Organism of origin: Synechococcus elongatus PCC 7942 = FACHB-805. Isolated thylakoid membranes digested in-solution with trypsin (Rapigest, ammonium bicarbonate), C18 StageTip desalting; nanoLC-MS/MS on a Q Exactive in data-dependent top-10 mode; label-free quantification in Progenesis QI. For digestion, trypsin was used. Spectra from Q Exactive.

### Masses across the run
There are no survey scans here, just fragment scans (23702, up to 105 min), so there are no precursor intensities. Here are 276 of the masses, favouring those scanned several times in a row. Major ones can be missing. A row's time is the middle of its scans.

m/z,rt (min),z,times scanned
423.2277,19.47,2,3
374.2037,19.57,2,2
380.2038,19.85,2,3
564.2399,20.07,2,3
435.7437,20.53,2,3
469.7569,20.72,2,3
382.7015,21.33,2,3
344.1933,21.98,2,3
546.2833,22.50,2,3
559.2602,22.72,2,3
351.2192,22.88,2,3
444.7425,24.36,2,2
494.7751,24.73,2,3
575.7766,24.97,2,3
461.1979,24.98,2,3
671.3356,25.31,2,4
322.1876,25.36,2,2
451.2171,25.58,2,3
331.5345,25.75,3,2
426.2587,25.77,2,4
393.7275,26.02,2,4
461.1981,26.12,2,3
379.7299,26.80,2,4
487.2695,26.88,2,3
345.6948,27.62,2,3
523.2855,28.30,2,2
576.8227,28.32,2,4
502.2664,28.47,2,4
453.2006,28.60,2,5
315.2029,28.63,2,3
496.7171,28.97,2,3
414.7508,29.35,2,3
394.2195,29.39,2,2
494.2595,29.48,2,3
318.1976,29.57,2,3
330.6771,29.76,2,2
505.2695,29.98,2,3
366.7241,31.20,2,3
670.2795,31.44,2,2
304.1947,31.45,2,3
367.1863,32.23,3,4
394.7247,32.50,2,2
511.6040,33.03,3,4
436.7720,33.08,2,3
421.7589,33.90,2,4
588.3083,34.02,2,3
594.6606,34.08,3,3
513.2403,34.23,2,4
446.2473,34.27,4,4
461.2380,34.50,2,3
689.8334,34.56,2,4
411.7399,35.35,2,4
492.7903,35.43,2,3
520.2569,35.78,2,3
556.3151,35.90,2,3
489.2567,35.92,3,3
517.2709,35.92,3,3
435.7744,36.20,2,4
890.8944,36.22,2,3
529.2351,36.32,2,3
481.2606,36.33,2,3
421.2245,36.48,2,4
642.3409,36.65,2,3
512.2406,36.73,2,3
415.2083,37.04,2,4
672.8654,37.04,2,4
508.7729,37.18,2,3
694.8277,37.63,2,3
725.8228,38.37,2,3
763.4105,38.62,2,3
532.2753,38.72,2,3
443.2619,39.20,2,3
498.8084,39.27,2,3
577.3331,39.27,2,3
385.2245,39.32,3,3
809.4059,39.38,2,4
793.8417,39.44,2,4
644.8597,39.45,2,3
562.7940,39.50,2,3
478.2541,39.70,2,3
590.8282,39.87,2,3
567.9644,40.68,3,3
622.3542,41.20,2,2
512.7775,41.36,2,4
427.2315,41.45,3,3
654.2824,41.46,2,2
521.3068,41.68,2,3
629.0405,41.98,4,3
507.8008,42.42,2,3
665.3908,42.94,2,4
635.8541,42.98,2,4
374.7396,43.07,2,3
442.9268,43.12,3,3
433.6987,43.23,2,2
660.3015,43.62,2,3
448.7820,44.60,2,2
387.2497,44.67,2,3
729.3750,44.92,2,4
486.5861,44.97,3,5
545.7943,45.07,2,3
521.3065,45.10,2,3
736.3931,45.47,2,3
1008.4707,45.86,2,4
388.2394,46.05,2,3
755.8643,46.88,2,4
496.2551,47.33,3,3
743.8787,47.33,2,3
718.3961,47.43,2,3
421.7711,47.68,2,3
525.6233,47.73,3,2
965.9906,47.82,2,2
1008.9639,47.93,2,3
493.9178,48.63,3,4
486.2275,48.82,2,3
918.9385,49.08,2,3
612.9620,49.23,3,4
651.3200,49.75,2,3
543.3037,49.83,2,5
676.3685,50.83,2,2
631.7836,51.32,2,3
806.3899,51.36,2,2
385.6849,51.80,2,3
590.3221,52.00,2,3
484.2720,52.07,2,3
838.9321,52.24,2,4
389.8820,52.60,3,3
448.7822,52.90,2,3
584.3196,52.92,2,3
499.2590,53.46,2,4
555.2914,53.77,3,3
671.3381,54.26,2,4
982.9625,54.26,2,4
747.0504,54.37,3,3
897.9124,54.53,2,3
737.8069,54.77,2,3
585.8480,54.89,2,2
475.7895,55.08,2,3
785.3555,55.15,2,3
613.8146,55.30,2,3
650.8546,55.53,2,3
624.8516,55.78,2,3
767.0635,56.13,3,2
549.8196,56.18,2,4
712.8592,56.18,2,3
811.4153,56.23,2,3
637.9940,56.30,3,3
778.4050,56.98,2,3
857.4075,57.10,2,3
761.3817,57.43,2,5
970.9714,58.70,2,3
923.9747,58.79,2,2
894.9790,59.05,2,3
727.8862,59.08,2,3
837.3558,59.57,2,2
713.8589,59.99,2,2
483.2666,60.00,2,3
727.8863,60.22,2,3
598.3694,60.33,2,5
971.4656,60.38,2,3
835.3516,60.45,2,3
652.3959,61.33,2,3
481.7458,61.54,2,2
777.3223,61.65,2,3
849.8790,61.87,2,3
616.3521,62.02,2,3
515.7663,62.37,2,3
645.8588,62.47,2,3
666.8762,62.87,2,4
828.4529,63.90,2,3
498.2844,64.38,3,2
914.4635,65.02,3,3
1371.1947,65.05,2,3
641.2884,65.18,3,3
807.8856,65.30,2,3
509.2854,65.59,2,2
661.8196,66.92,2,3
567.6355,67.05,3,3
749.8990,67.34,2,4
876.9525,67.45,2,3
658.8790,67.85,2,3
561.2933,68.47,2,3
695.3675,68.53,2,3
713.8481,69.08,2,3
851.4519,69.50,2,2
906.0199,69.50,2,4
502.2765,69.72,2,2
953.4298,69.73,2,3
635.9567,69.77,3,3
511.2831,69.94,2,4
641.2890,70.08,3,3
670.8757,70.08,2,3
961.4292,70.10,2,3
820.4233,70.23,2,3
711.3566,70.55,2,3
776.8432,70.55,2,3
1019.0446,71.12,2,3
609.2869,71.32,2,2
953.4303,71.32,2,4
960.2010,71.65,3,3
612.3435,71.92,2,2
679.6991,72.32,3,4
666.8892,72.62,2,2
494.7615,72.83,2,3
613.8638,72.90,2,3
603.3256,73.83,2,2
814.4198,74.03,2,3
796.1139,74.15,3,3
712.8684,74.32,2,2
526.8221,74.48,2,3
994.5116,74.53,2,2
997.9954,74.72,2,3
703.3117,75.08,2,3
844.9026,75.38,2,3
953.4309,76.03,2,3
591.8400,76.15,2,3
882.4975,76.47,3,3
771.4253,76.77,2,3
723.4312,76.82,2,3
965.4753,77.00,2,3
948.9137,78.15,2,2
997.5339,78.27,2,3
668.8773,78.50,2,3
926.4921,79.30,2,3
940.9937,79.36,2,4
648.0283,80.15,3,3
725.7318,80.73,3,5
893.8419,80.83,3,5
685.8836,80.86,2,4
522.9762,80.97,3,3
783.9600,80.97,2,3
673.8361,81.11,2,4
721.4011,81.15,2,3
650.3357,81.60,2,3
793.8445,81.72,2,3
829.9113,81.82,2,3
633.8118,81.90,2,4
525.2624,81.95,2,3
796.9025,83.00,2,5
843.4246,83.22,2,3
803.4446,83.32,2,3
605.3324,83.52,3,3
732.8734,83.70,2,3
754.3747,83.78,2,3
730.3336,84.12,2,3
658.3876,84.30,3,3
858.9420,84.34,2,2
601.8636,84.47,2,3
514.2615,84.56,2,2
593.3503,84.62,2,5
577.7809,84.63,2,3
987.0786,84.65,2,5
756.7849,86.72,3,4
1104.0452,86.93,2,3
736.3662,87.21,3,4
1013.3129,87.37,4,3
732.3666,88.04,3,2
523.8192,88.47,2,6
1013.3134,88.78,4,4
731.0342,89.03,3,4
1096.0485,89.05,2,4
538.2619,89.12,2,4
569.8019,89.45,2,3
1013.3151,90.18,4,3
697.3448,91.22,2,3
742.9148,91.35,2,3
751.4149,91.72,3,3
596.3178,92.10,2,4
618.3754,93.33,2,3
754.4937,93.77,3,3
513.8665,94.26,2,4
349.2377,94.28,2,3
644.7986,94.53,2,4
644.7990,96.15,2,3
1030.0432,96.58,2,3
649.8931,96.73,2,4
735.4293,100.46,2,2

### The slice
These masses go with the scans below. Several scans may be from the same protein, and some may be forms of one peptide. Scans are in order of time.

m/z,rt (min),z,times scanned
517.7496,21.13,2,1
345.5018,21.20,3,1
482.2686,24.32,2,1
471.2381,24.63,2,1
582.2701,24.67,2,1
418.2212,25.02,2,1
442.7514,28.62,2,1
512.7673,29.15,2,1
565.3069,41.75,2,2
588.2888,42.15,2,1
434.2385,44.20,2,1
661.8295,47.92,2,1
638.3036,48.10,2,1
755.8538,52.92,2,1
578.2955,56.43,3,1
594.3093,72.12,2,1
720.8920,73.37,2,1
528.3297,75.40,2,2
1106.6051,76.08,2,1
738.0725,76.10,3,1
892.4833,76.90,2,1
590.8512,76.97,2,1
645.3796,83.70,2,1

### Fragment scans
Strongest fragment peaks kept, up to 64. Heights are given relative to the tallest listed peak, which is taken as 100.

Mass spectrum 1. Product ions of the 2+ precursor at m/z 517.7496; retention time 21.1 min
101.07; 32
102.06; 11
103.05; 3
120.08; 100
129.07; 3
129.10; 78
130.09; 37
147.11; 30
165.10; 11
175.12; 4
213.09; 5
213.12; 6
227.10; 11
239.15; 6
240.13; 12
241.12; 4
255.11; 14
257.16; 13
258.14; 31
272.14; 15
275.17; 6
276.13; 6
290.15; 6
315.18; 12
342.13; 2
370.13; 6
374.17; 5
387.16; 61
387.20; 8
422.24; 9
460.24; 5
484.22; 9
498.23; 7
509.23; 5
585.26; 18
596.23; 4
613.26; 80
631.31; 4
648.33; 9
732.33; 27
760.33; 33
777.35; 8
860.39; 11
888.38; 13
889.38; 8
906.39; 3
Shortlist:
1. DRDPEFQK | 99%
Ion assignments:
immonium F	120.08
b5	613.26
y1-H2O	129.10
b3	387.16
y1-NH3	130.09
b6	760.33
immonium Q	101.07
y2-NH3	258.14
y1	147.11
a6	732.33
a5	585.26
b2	272.14
b2-NH3	255.11
b7	888.38
y2-H2O	257.16
immonium E	102.06
int(PE)	227.10
a7	860.39
y5	648.33
b4	484.22
y3	422.24
int(RDPE)	498.23
y2	275.17
int(FQ)	276.13
b3-NH3	370.13
y7++	460.24
int(PEF)	374.17
parent-NH3++	509.23
int(DP)	213.09
b5-NH3	596.23
y5-NH3	631.31
int(DPE)	342.13

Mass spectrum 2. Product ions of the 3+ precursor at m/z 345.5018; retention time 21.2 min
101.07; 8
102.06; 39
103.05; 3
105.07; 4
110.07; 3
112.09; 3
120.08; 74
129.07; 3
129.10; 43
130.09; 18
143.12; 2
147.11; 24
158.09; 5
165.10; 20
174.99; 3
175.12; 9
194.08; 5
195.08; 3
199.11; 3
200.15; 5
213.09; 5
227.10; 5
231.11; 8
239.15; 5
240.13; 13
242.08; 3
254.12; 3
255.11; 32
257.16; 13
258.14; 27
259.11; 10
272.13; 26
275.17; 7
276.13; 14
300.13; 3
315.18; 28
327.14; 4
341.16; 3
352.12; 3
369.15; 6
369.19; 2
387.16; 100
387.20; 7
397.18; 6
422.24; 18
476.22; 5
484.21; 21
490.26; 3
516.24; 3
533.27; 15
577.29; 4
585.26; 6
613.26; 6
Same neutral mass as scan 1, in a different charge state and at about the same time. The peaks in common include that scan's b2, b3, b4, b5, y1, y2 and y3.
Shortlist:
1. DRDPEFQK | 99%
Ion assignments:
b3	387.16
immonium F	120.08
y1-H2O	129.10
immonium E	102.06
b2-NH3	255.11
y2-NH3	258.14
b2	272.13
y1	147.11
b4	484.21
y3	422.24
y1-NH3	130.09
y4-H2O	533.27
int(FQ)	276.13
y2-H2O	257.16
immonium Q	101.07
y2	275.17
b5	613.26
b3-H2O	369.15
a5	585.26
b3++	194.08
int(DP)	213.09
int(PE)	227.10
b2-H2O	254.12
immonium R-NH3	112.09
int(PE-CO)	199.11
int(RDP)	369.19

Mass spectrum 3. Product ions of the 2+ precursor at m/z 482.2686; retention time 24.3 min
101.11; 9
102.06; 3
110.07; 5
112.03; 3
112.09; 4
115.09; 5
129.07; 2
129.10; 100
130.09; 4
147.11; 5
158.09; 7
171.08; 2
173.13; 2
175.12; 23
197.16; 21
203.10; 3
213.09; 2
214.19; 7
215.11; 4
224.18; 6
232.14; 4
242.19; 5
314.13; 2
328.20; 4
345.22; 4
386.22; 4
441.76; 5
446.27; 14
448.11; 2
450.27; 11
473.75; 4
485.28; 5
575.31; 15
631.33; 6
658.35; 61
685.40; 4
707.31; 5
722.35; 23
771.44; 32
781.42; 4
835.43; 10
Shortlist:
1. KIM[+15.9949]ETLGR | 99%
Ion assignments:
y6-CH4SO	658.35
y7-CH4SO	771.44
y1	175.12
y6	722.35
y5	575.31
y4	446.27
parent-CH4SO++	450.27
y7	835.43
a1	101.11
y1-NH3	158.09
a2	214.19
b2-H2O	224.18
b2	242.19
parent-NH3++	473.75
y3	345.22
y2-NH3	215.11
immonium R-NH3	112.09
y2	232.14
y3-NH3	328.20
immonium E	102.06

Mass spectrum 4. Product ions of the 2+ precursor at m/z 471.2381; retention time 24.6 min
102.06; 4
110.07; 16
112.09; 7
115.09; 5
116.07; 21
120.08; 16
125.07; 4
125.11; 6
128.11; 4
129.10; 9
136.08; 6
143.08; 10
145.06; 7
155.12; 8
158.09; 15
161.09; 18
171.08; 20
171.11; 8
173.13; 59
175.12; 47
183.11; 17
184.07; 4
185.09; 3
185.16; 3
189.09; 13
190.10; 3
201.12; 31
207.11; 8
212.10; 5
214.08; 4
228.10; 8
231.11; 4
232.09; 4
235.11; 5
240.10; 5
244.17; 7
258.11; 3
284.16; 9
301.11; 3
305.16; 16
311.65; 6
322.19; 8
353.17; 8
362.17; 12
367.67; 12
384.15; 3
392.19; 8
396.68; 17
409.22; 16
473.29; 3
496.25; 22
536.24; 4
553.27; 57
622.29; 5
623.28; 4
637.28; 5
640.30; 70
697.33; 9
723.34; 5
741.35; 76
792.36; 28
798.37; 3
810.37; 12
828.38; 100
Shortlist:
1. ISTSGSSFR | 99%
Ion assignments:
y8	828.38
y7	741.35
y6	640.30
a2	173.13
y5	553.27
y1	175.12
b2	201.12
y4	496.25
int(ST-H2O)	171.08
int(ST-CO)	161.09
b2-H2O	183.11
immonium F	120.08
y2-NH3	305.16
y3	409.22
y1-NH3	158.09
int(ST)	189.09
y8-H2O	810.37
y7-H2O++	362.17
b3-H2O	284.16
y2	322.19
y3-NH3	392.19
int(SF-CO)	207.11
immonium R-NH3	112.09
int(SG)	145.06
y6-H2O++	311.65
int(SF)	235.11
y7-H2O	723.34
y6-H2O	622.29
int(SGS-H2O)	214.08
int(SGS)	232.09
y5-NH3	536.24
y6-NH3	623.28

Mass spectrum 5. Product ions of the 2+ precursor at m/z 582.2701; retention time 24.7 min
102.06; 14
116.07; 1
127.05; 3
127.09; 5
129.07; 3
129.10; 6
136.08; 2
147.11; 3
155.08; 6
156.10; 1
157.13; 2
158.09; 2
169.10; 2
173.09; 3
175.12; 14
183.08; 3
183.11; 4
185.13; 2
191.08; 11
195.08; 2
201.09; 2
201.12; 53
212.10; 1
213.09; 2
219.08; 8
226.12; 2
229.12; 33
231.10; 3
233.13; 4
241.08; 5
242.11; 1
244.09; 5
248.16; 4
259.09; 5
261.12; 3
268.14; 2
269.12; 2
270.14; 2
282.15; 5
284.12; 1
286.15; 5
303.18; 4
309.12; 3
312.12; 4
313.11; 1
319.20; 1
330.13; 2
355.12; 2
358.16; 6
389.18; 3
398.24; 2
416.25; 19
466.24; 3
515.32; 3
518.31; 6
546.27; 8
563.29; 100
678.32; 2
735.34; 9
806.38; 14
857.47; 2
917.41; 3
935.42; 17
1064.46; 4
Shortlist:
1. VEEAGDPYQR | 99%
Ion assignments:
y4	563.29
a2	201.12
b2	229.12
y8	935.42
immonium E	102.06
y1	175.12
y7	806.38
y6	735.34
y4-NH3	546.27
b3	358.16
int(AGD)	244.09
y2-NH3	286.15
int(EE-H2O)	241.08
int(EE)	259.09
int(PY-CO)	233.13
y9	1064.46
y2	303.18
int(EEA-H2O)	312.12
int(PYQ)	389.18
int(EA-CO)	173.09
int(EA-H2O)	183.08
int(EE-CO)	231.10
y3	466.24
y8-H2O	917.41
int(PY)	261.12
int(AG)	129.07
int(EEA)	330.13
int(EA)	201.09
y1-NH3	158.09
y5	678.32
int(DP)	213.09
immonium Y	136.08

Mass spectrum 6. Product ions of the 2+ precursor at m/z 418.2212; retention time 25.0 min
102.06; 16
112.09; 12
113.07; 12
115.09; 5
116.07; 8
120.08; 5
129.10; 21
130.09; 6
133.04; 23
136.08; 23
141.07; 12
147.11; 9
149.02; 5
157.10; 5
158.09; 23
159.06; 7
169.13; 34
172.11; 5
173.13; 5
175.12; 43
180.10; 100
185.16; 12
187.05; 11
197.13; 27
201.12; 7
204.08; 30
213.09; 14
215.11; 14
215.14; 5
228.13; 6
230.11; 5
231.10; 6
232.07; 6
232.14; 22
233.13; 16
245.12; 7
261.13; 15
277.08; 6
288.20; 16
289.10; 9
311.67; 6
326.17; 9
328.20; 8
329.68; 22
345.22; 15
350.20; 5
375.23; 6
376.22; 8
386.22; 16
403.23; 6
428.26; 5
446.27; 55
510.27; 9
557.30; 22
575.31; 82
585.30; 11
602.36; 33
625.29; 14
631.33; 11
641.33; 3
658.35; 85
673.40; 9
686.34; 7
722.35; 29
Compared with scan 3, the neutral mass is about 128.09 Da lighter. Recurring here: scan 3's y1, y2, y3, y4, y5 and y6.
Shortlist:
1. IM[+15.9949]ETLGR | 99%
Ion assignments:
y6-CH4SO	658.35
y5	575.31
y4	446.27
y1	175.12
y6	722.35
b2-CH4SO	197.13
y1-NH3	158.09
y2	232.14
y5-H2O	557.30
parent-CH4SO++	386.22
a2	233.13
immonium E	102.06
b2	261.13
y3	345.22
y2-NH3	215.11
immonium R-NH3	112.09
b3-CH4SO	326.17
y3-NH3	328.20
y4-H2O	428.26

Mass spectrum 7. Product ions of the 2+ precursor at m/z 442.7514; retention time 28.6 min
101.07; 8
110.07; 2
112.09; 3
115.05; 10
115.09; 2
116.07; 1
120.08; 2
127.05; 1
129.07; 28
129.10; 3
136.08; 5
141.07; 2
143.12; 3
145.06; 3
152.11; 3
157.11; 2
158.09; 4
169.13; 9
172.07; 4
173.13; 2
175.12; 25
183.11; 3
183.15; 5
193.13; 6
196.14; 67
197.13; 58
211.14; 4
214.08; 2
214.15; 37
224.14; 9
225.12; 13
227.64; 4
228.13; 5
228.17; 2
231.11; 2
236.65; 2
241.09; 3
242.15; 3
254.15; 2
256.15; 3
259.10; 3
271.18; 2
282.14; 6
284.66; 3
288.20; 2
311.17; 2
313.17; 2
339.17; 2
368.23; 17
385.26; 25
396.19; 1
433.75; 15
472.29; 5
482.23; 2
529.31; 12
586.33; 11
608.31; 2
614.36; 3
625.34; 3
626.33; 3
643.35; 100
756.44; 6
Shortlist:
1. QIGGGSPLR | 99%
Ion assignments:
y7	643.35
a2	214.15
y3	385.26
y1	175.12
y3-NH3	368.23
parent-H2O++	433.75
b2-NH3	225.12
y5	529.31
y6	586.33
int(GG)	115.05
b2-H2O	224.14
a1	101.07
b3-NH3	282.14
y8	756.44
int(PL-CO)	183.15
y4-NH3++	228.13
y4	472.29
int(GGG)	172.07
y4-H2O++	227.64
y1-NH3	158.09
int(PL)	211.14
y6-H2O++	284.66
b2	242.15
y7-NH3	626.33
immonium R-NH3	112.09
int(GGGS)	259.10
y5-H2O++	256.15
y7-H2O	625.34
int(GS)	145.06
y2	288.20
a3	271.18
y7-H2O++	313.17
y1-H2O	157.11
b4-NH3	339.17
y4++	236.65
b6-H2O	482.23
b5-NH3	396.19
int(GS-H2O)	127.05

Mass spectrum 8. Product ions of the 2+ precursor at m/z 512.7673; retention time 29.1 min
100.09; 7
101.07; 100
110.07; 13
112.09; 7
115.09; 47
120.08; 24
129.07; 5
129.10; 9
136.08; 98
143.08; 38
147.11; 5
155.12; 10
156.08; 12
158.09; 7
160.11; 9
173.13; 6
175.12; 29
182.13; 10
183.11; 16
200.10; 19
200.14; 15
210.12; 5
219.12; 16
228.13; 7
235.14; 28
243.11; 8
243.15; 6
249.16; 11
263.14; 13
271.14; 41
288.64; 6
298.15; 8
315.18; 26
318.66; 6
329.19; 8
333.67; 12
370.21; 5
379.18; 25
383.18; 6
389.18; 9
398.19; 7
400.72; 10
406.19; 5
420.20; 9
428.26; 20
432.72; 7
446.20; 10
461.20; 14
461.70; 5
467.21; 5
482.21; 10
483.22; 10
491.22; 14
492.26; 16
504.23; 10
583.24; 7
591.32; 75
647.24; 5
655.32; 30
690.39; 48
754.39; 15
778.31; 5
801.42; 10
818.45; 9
Shortlist:
1. AAQVYIGM[+15.9949]R | 99%
Ion assignments:
immonium Q	101.07
immonium Y	136.08
y5-CH4SO	591.32
y6-CH4SO	690.39
a2	115.09
b3	271.14
b2	143.08
y5	655.32
y1	175.12
y3-CH4SO	315.18
y3	379.18
y4-CH4SO	428.26
y4	492.26
y6	754.39
y7-CH4SO	818.45
y1-NH3	158.09
immonium R-NH3	112.09
a3	243.15
b4	370.21

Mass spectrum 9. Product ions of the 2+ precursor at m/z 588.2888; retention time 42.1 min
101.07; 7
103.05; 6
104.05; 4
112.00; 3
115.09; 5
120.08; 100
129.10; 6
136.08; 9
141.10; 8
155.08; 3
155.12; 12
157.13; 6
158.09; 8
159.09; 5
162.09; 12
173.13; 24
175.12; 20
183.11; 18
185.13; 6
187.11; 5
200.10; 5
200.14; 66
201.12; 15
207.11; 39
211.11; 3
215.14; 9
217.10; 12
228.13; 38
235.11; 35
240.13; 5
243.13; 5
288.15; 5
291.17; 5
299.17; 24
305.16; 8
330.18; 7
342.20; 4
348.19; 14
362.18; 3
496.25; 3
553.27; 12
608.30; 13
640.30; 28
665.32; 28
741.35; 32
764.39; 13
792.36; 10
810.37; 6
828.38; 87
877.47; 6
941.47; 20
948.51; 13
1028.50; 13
Compared with scan 4, the neutral mass is about 234.10 Da heavier. Recurring here: scan 4's y1, y4, y5, y6, y7 and y8.
Shortlist:
1. FSISTSGSSFR | 99%
Ion assignments:
immonium F	120.08
y8	828.38
a2	207.11
b2	235.11
y7	741.35
y6	640.30
int(SI-CO)	173.13
y9	941.47
y1	175.12
int(SI-H2O)	183.11
int(SI)	201.12
b3	348.19
y10	1028.50
b2-H2O	217.10
y5	553.27
y2-NH3	305.16
y1-NH3	158.09
b3-H2O	330.18
y8-H2O	810.37
int(SIS)	288.15
y4	496.25

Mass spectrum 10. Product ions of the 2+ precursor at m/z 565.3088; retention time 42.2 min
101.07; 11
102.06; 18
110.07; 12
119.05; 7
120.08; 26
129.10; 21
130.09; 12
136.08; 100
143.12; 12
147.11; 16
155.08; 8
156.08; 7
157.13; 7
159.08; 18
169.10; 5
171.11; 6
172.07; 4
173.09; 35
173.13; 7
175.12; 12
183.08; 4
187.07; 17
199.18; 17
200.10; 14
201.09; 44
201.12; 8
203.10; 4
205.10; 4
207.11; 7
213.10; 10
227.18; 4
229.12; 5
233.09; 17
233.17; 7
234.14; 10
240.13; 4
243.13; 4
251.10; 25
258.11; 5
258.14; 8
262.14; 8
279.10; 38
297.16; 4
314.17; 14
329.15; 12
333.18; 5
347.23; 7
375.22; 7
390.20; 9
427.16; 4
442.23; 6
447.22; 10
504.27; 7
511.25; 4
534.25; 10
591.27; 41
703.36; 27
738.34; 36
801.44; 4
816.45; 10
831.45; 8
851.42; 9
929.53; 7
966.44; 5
Shortlist:
1. AELIAQELDK | 99%
Ion assignments:
b2	201.09
a2	173.09
y6	703.36
y1-H2O	129.10
immonium E	102.06
y1	147.11
b3	314.17
y1-NH3	130.09
int(AQE)	329.15
immonium Q	101.07
y7	816.45
y2	262.14
y8	929.53
y4	504.27
y3	375.22
int(IAQE)	442.23
b2-H2O	183.08

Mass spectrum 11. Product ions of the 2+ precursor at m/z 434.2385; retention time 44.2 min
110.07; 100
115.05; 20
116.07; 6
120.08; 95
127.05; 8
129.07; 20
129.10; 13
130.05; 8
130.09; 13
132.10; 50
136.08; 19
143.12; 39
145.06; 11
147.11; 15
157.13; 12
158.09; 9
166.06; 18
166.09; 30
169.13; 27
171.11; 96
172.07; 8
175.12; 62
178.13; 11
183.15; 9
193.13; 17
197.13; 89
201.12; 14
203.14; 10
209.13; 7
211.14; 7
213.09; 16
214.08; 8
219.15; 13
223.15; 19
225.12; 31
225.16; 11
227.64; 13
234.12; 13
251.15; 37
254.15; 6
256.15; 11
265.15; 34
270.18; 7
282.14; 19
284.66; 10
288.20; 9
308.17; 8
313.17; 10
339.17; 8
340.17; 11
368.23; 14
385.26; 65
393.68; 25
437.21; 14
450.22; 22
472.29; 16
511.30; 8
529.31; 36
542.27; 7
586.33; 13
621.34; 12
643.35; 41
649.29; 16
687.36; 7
Compared with scan 7, the neutral mass is about 17.03 Da lighter. Shared peaks include that scan's y1, y2, y3, y4, y5, y6 and y7. Moved by the same mass: that scan's b2 to 225.12.
Shortlist:
1. [-17.0265]-QIGGGSPLR | 99%
Ion assignments:
a2	197.13
y3	385.26
y1	175.12
y7	643.35
y5	529.31
y5++	265.15
b2	225.12
b3	282.14
y4	472.29
y3-NH3	368.23
y6	586.33
y4-H2O++	227.64
y5-H2O++	256.15
y7-H2O++	313.17
y6-H2O++	284.66
y2	288.20
y1-NH3	158.09
b4	339.17
int(GGG)	172.07
y5-H2O	511.30
a3	254.15

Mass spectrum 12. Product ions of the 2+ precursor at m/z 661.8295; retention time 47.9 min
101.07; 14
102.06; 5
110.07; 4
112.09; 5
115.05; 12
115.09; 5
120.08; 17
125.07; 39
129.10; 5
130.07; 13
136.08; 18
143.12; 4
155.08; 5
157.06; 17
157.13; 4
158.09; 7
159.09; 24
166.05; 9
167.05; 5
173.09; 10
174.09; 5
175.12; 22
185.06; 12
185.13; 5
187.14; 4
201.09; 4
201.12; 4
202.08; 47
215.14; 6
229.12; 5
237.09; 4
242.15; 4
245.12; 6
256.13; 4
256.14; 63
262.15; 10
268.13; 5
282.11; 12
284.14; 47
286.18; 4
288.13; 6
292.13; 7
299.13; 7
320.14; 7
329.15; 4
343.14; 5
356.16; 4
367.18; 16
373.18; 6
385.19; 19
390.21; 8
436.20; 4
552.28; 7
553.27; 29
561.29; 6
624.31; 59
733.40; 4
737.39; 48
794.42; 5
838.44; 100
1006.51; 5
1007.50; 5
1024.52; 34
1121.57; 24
Shortlist:
1. SNPWTLAYQSR | 99%
Ion assignments:
y7	838.44
int(PW-CO)	256.14
y5	624.31
y6	737.39
int(PW)	284.14
b2	202.08
y8	1024.52
y4	553.27
y9	1121.57
immonium W	159.09
y1	175.12
int(PWT)	385.19
immonium Y	136.08
int(PWT-H2O)	367.18
immonium Q	101.07
b2-NH3	185.06
b3-NH3	282.11
y2	262.15
y3	390.21
int(YQ)	292.13
y9-H2O++	552.28
y1-NH3	158.09
b3	299.13
y3-NH3	373.18
int(WT)	288.13
int(TL)	215.14
y2-NH3	245.12
y9++	561.29
int(LA)	185.13
y8-H2O	1006.51
a2	174.09
y8-NH3	1007.50
immonium R-NH3	112.09
int(TLA)	286.18
int(LA-CO)	157.13
int(TL-CO)	187.14

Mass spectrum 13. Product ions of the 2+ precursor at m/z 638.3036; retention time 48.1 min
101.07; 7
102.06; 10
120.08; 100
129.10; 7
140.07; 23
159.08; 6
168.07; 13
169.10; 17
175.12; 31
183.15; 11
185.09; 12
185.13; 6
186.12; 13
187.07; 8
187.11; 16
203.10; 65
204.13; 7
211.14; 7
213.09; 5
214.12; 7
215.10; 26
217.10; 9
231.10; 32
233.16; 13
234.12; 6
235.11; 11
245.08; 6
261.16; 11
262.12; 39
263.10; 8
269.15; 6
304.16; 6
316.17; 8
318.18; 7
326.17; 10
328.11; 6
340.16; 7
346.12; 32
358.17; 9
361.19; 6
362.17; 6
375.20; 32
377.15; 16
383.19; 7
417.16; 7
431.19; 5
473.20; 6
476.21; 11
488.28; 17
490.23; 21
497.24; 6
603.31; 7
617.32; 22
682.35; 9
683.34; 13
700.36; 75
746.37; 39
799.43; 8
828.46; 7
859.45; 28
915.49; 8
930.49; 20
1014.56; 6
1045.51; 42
Shortlist:
1. TEDALEELAER | 90%
Ion assignments:
a2	203.10
y9	1045.51
y6	746.37
b2	231.10
b3	346.12
y3	375.20
y1	175.12
y7	859.45
y5	617.32
y8	930.49
y4	488.28
immonium E	102.06
y3-NH3	358.17
b4	417.16
b3-H2O	328.11
y2	304.16
b2-H2O	213.09

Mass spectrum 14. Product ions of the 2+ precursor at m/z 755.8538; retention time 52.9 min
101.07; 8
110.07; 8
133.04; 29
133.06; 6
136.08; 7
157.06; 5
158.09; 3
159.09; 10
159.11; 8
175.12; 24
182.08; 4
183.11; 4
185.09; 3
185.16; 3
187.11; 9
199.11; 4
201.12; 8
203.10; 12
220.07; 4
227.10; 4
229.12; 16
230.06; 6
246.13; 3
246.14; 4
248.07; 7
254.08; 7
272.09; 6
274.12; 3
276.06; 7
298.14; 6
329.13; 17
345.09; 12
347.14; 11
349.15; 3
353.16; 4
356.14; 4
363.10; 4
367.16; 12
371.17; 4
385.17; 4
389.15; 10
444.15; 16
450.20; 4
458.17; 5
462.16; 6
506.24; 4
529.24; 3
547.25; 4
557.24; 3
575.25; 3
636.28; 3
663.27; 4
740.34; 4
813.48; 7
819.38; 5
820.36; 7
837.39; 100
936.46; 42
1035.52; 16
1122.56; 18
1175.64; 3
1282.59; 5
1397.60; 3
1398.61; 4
Shortlist:
1. IDC[+57.0215]SVVPSWYER | 99%
Ion assignments:
y6	837.39
y7	936.46
immonium C(cam)	133.04
y1	175.12
y9	1122.56
int(C[+57.0215]SV-H2O)	329.13
b2	229.12
y8	1035.52
int(DC[+57.0215]S-H2O)	345.09
int(C[+57.0215]SV)	347.14
b3	389.15
immonium W	159.09
int(SV)	187.11
a2	201.12
int(SV-CO)	159.11
int(DC[+57.0215])	276.06
int(C[+57.0215]S)	248.07
immonium Y	136.08
y6-NH3	820.36
int(DC[+57.0215]SV)	462.16
int(C[+57.0215]S-H2O)	230.06
b4-H2O	458.17
y10	1282.59
y6-H2O	819.38
int(DC[+57.0215]S)	363.10
int(PSW-H2O)	353.16
int(C[+57.0215]S-CO)	220.07
y11 iso1	1398.61
int(PSW)	371.17
y5	740.34
a5	547.25
y3-NH3	450.20
int(PSWYE)	663.27
b5-H2O	557.24
y11	1397.60
int(SW)	274.12
y4-NH3	636.28
y1-NH3	158.09
b5	575.25
int(PS)	185.09

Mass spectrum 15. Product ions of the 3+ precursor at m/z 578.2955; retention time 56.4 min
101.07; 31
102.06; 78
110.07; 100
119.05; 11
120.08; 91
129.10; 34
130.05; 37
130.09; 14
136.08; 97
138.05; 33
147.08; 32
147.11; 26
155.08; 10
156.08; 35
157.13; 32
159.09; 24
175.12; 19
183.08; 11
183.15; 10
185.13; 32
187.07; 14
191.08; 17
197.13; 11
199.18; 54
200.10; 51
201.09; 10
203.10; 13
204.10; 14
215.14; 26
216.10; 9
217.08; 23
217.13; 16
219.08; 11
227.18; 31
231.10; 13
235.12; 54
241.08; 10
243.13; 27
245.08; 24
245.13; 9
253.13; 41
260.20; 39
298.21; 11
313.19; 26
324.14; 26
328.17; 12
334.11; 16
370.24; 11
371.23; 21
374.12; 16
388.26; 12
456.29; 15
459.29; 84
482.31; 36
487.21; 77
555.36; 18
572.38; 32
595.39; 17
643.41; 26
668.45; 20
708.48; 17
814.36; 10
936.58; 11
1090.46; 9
Shortlist:
1. YWHPFTEEAIAQIK | 99%
Ion assignments:
immonium H	110.07
immonium Y	136.08
immonium F	120.08
y4	459.29
immonium E	102.06
b3	487.21
y2	260.20
y1-H2O	129.10
y5	572.38
immonium Q	101.07
y6	643.41
int(IAQ)	313.19
y1	147.11
immonium W	159.09
y3-NH3	371.23
y1-NH3	130.09
y3	388.26
y3-H2O	370.24
b6-H2O	814.36
b8	1090.46

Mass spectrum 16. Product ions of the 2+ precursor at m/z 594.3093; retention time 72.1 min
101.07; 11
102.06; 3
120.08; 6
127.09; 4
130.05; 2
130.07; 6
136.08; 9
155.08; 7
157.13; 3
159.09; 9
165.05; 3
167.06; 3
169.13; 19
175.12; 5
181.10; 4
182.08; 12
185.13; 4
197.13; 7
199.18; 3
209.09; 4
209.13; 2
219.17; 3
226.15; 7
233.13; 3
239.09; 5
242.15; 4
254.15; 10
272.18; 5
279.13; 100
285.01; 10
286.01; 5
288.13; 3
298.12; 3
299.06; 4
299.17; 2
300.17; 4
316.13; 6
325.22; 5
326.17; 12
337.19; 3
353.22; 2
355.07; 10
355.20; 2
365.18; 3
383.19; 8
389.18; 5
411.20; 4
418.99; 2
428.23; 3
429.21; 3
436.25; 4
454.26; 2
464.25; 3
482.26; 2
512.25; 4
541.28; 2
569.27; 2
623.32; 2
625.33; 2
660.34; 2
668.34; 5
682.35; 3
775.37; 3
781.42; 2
Shortlist:
1. VGPVEWLQPY | 99%
Ion assignments:
y2	279.13
int(PV-CO)	169.13
int(PVE)	326.17
y1	182.08
immonium Q	101.07
b3	254.15
immonium Y	136.08
immonium W	159.09
int(GPVE)	383.19
a3	226.15
int(PV)	197.13
int(GP)	155.08
int(EW)	316.13
int(WL-CO)	272.18
a4	325.22
b6	668.34
y3-H2O	389.18
int(PVEW)	512.25
int(WL)	300.17
int(GP-CO)	127.09
int(LQ)	242.15
int(EWL-H2O)	411.20
int(WLQ)	428.23
int(EW-H2O)	298.12
b5-H2O	464.25
int(EWL)	429.21
immonium E	102.06
int(EW-CO)	288.13
b5	482.26
b7	781.42
a5	454.26
b4	353.22
int(PVEWL)	625.33

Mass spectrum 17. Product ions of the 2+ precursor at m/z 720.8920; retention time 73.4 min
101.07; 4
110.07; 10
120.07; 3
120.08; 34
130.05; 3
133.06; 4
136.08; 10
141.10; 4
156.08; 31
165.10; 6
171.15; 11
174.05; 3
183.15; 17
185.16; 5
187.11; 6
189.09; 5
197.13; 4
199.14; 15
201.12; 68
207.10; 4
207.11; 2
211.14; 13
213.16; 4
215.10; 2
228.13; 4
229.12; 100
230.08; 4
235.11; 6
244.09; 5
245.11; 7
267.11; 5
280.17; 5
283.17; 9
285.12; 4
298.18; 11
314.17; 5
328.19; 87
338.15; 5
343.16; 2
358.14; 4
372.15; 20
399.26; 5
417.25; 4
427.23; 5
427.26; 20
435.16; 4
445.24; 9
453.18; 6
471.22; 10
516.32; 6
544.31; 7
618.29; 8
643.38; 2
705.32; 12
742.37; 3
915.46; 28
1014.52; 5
Shortlist:
1. DLVVVPISFVSEH | 99%
Ion assignments:
b2	229.12
b3	328.19
a2	201.12
immonium F	120.08
y1	156.08
y8	915.46
y3	372.15
b4	427.26
int(PI-CO)	183.15
int(VV)	199.14
int(PI)	211.14
y6	705.32
int(VV-CO)	171.15
int(PIS)	298.18
immonium H	110.07
y4	471.22
int(PISF)	445.24
y5	618.29
int(PISFV)	544.31
int(VS)	187.11
int(SF)	235.11
y2-H2O	267.11
y9	1014.52
a4	399.26
int(LV-CO)	185.16
int(PIS-H2O)	280.17
y2	285.12
int(LV)	213.16
int(VP)	197.13
int(SF-CO)	207.11

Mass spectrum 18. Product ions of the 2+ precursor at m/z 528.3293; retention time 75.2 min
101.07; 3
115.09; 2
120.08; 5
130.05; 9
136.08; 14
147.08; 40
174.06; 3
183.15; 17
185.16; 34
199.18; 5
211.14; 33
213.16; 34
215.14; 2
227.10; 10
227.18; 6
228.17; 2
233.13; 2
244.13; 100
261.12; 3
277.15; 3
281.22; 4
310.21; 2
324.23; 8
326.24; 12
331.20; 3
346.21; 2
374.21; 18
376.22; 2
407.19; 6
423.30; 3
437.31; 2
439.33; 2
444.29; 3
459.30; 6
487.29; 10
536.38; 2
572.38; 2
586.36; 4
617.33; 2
Shortlist:
1. LVILPLYPQ | 99%
Ion assignments:
y2	244.13
y1	147.08
a2	185.16
b2	213.16
int(LP)	211.14
int(PLY)	374.21
int(LP-CO)	183.15
immonium Y	136.08
b3	326.24
y2-NH3	227.10
int(LPLY)	487.29
y1-NH3	130.05
int(ILP)	324.23
y3	407.19
int(IL)	227.18
int(IL-CO)	199.18
int(LY)	277.15
int(VILP)	423.30
int(YP)	261.12
immonium Q	101.07
b5	536.38
b4	439.33
int(YP-CO)	233.13
y5	617.33
int(ILPL)	437.31

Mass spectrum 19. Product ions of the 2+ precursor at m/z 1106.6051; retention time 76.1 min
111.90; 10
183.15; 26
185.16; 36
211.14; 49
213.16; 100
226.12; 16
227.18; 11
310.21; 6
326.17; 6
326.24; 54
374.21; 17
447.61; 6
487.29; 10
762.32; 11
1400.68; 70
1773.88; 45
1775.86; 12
Against scan 18, the neutral mass is about 1156.55 Da heavier. Shared peaks include scan 18's b2 and b3. Moved by the same mass: scan 18's y2 to 1400.68 (y13 here), y5 to 1773.88 (y16 here).
Shortlist:
1. LVILPLYPQFSISTSGSSFR | 60%
Ion assignments:
b2	213.16
y13	1400.68
b3	326.24
int(LP)	211.14
y16	1773.88
a2	185.16
int(LP-CO)	183.15
int(PLY)	374.21
int(PQ)	226.12
int(IL)	227.18
int(LPLY)	487.29

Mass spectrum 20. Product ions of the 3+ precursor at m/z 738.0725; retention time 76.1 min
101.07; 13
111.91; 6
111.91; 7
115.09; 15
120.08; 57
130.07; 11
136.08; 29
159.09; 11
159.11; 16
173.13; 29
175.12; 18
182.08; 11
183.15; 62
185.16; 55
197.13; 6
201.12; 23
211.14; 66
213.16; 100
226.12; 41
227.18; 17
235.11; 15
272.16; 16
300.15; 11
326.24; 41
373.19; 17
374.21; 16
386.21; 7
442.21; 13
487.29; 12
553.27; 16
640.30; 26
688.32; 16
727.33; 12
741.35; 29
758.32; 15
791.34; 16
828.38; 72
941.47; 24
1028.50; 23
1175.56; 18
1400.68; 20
Relative to scan 9, the neutral mass is about 1036.63 Da heavier. Shared peaks include that scan's y1, y5, y6, y7, y8, y9 and y10.
Shortlist:
1. LVILPLYPQFSISTSGSSFR | 99%
Ion assignments:
b2	213.16
y8	828.38
int(LP)	211.14
int(LP-CO)	183.15
immonium F	120.08
a2	185.16
int(PQ)	226.12
b3	326.24
y7	741.35
int(SI-CO)	173.13
immonium Y	136.08
y6	640.30
y9	941.47
y10	1028.50
int(SI)	201.12
y13	1400.68
y1	175.12
y11	1175.56
int(PQF)	373.19
int(IL)	227.18
y5	553.27
int(PLY)	374.21
int(FS)	235.11
immonium Q	101.07
int(LPLY)	487.29

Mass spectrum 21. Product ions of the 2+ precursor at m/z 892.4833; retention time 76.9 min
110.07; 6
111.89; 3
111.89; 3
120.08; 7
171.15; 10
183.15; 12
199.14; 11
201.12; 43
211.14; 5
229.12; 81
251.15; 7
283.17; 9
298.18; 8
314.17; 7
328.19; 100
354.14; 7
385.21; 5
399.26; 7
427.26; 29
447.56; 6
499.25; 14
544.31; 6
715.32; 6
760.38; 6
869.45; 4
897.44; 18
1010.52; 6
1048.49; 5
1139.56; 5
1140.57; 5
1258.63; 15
Against scan 17, the neutral mass is about 343.18 Da heavier. Shared peaks include that scan's b2, b3 and b4. Shifted by that mass: scan 17's y1 to 499.25 (y4 here), y3 to 715.32 (y6 here), y6 to 1048.49 (y9 here), y8 to 1258.63 (y11 here).
Shortlist:
1. DLVVVPISFVSEHIET | 85%
Ion assignments:
b3	328.19
b2	229.12
a2	201.12
b4	427.26
y11	1258.63
y4	499.25
int(PI-CO)	183.15
int(VV)	199.14
int(VV-CO)	171.15
int(PIS)	298.18
immonium F	120.08
int(HI)	251.15
a4	399.26
int(SEH)	354.14
int(PISFV)	544.31
y6	715.32
immonium H	110.07
y9	1048.49
int(PI)	211.14

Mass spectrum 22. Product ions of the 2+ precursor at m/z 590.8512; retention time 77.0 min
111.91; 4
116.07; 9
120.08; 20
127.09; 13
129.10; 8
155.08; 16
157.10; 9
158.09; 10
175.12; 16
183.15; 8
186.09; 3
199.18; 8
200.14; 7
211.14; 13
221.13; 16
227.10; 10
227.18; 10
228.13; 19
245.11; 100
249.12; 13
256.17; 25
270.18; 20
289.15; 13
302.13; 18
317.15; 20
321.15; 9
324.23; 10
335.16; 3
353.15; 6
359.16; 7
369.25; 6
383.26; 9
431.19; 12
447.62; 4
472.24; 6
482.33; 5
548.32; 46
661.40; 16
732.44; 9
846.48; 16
Shortlist:
1. VGVLLLNLGGPE | 99%
Ion assignments:
y2	245.11
b3	256.17
int(GVL)	270.18
int(LGG)	228.13
y3	302.13
y2-H2O	227.10
int(GVLL)	383.26
b2	157.10
a2	129.10
y4	359.16
y5	472.24
b4	369.25
b5	482.33

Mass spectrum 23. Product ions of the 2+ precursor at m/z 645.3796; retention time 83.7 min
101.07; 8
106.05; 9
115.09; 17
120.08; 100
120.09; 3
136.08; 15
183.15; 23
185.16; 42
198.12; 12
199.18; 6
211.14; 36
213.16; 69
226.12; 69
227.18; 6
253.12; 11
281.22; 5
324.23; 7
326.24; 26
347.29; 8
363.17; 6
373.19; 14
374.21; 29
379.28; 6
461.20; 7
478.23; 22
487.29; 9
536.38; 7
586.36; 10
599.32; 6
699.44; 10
Relative to scan 18, the neutral mass is about 234.10 Da heavier. Recurring here: scan 18's b2, b3 and b5. Moved by the same mass: scan 18's y2 to 478.23 (y4 here).
Shortlist:
1. LVILPLYPQFS | 99%
Ion assignments:
immonium F	120.08
int(PQ)	226.12
b2	213.16
a2	185.16
int(LP)	211.14
int(PLY)	374.21
b3	326.24
int(LP-CO)	183.15
y4	478.23
immonium Y	136.08
int(PQF)	373.19
int(PQ-CO)	198.12
y2	253.12
y1	106.05
int(LPLY)	487.29
immonium Q	101.07
y4-NH3	461.20
int(ILP)	324.23
b5	536.38
int(PLYPQ)	599.32
int(IL)	227.18
y3-H2O	363.17
int(IL-CO)	199.18

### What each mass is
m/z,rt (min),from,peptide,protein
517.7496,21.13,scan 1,DRDPEFQK,hemH
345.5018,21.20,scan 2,DRDPEFQK,hemH
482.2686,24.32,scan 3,KIM[+15.9949]ETLGR,hemH
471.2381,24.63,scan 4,ISTSGSSFR,hemH
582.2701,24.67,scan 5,VEEAGDPYQR,hemH
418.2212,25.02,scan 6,IM[+15.9949]ETLGR,hemH
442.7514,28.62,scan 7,QIGGGSPLR,hemH
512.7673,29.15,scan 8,AAQVYIGM[+15.9949]R,hemH
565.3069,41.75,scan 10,AELIAQELDK,hemH
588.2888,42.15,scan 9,FSISTSGSSFR,hemH
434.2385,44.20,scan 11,[-17.0265]-QIGGGSPLR,hemH
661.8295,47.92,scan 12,SNPWTLAYQSR,hemH
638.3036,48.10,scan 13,TEDALEELAER,hemH
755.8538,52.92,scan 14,IDC[+57.0215]SVVPSWYER,hemH
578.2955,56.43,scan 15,YWHPFTEEAIAQIK,hemH
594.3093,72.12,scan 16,VGPVEWLQPY,hemH
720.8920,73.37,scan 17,DLVVVPISFVSEH,hemH
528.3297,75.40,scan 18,LVILPLYPQ,hemH
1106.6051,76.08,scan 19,LVILPLYPQFSISTSGSSFR (uncertain),"hemH, if the peptide is right"
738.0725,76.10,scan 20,LVILPLYPQFSISTSGSSFR,hemH
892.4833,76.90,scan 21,DLVVVPISFVSEHIET,hemH
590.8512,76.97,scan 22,VGVLLLNLGGPE,hemH
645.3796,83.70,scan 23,LVILPLYPQFS,hemH

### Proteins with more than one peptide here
- Scans 1, 2, 3, 4, 5, 6, 7, 8, 9, 10, 11, 12, 13, 14, 15, 16, 17, 18, 20, 21, 22 and 23: 20 peptides of Ferrochelatase (hemH, Q31S00). These scans cover residues 4-15, 63-71, 91-113, 120-139, 146-165, 173-182, 203-212, 220-259 and 263-278 of its 387 residues. Scan 19 may belong here too.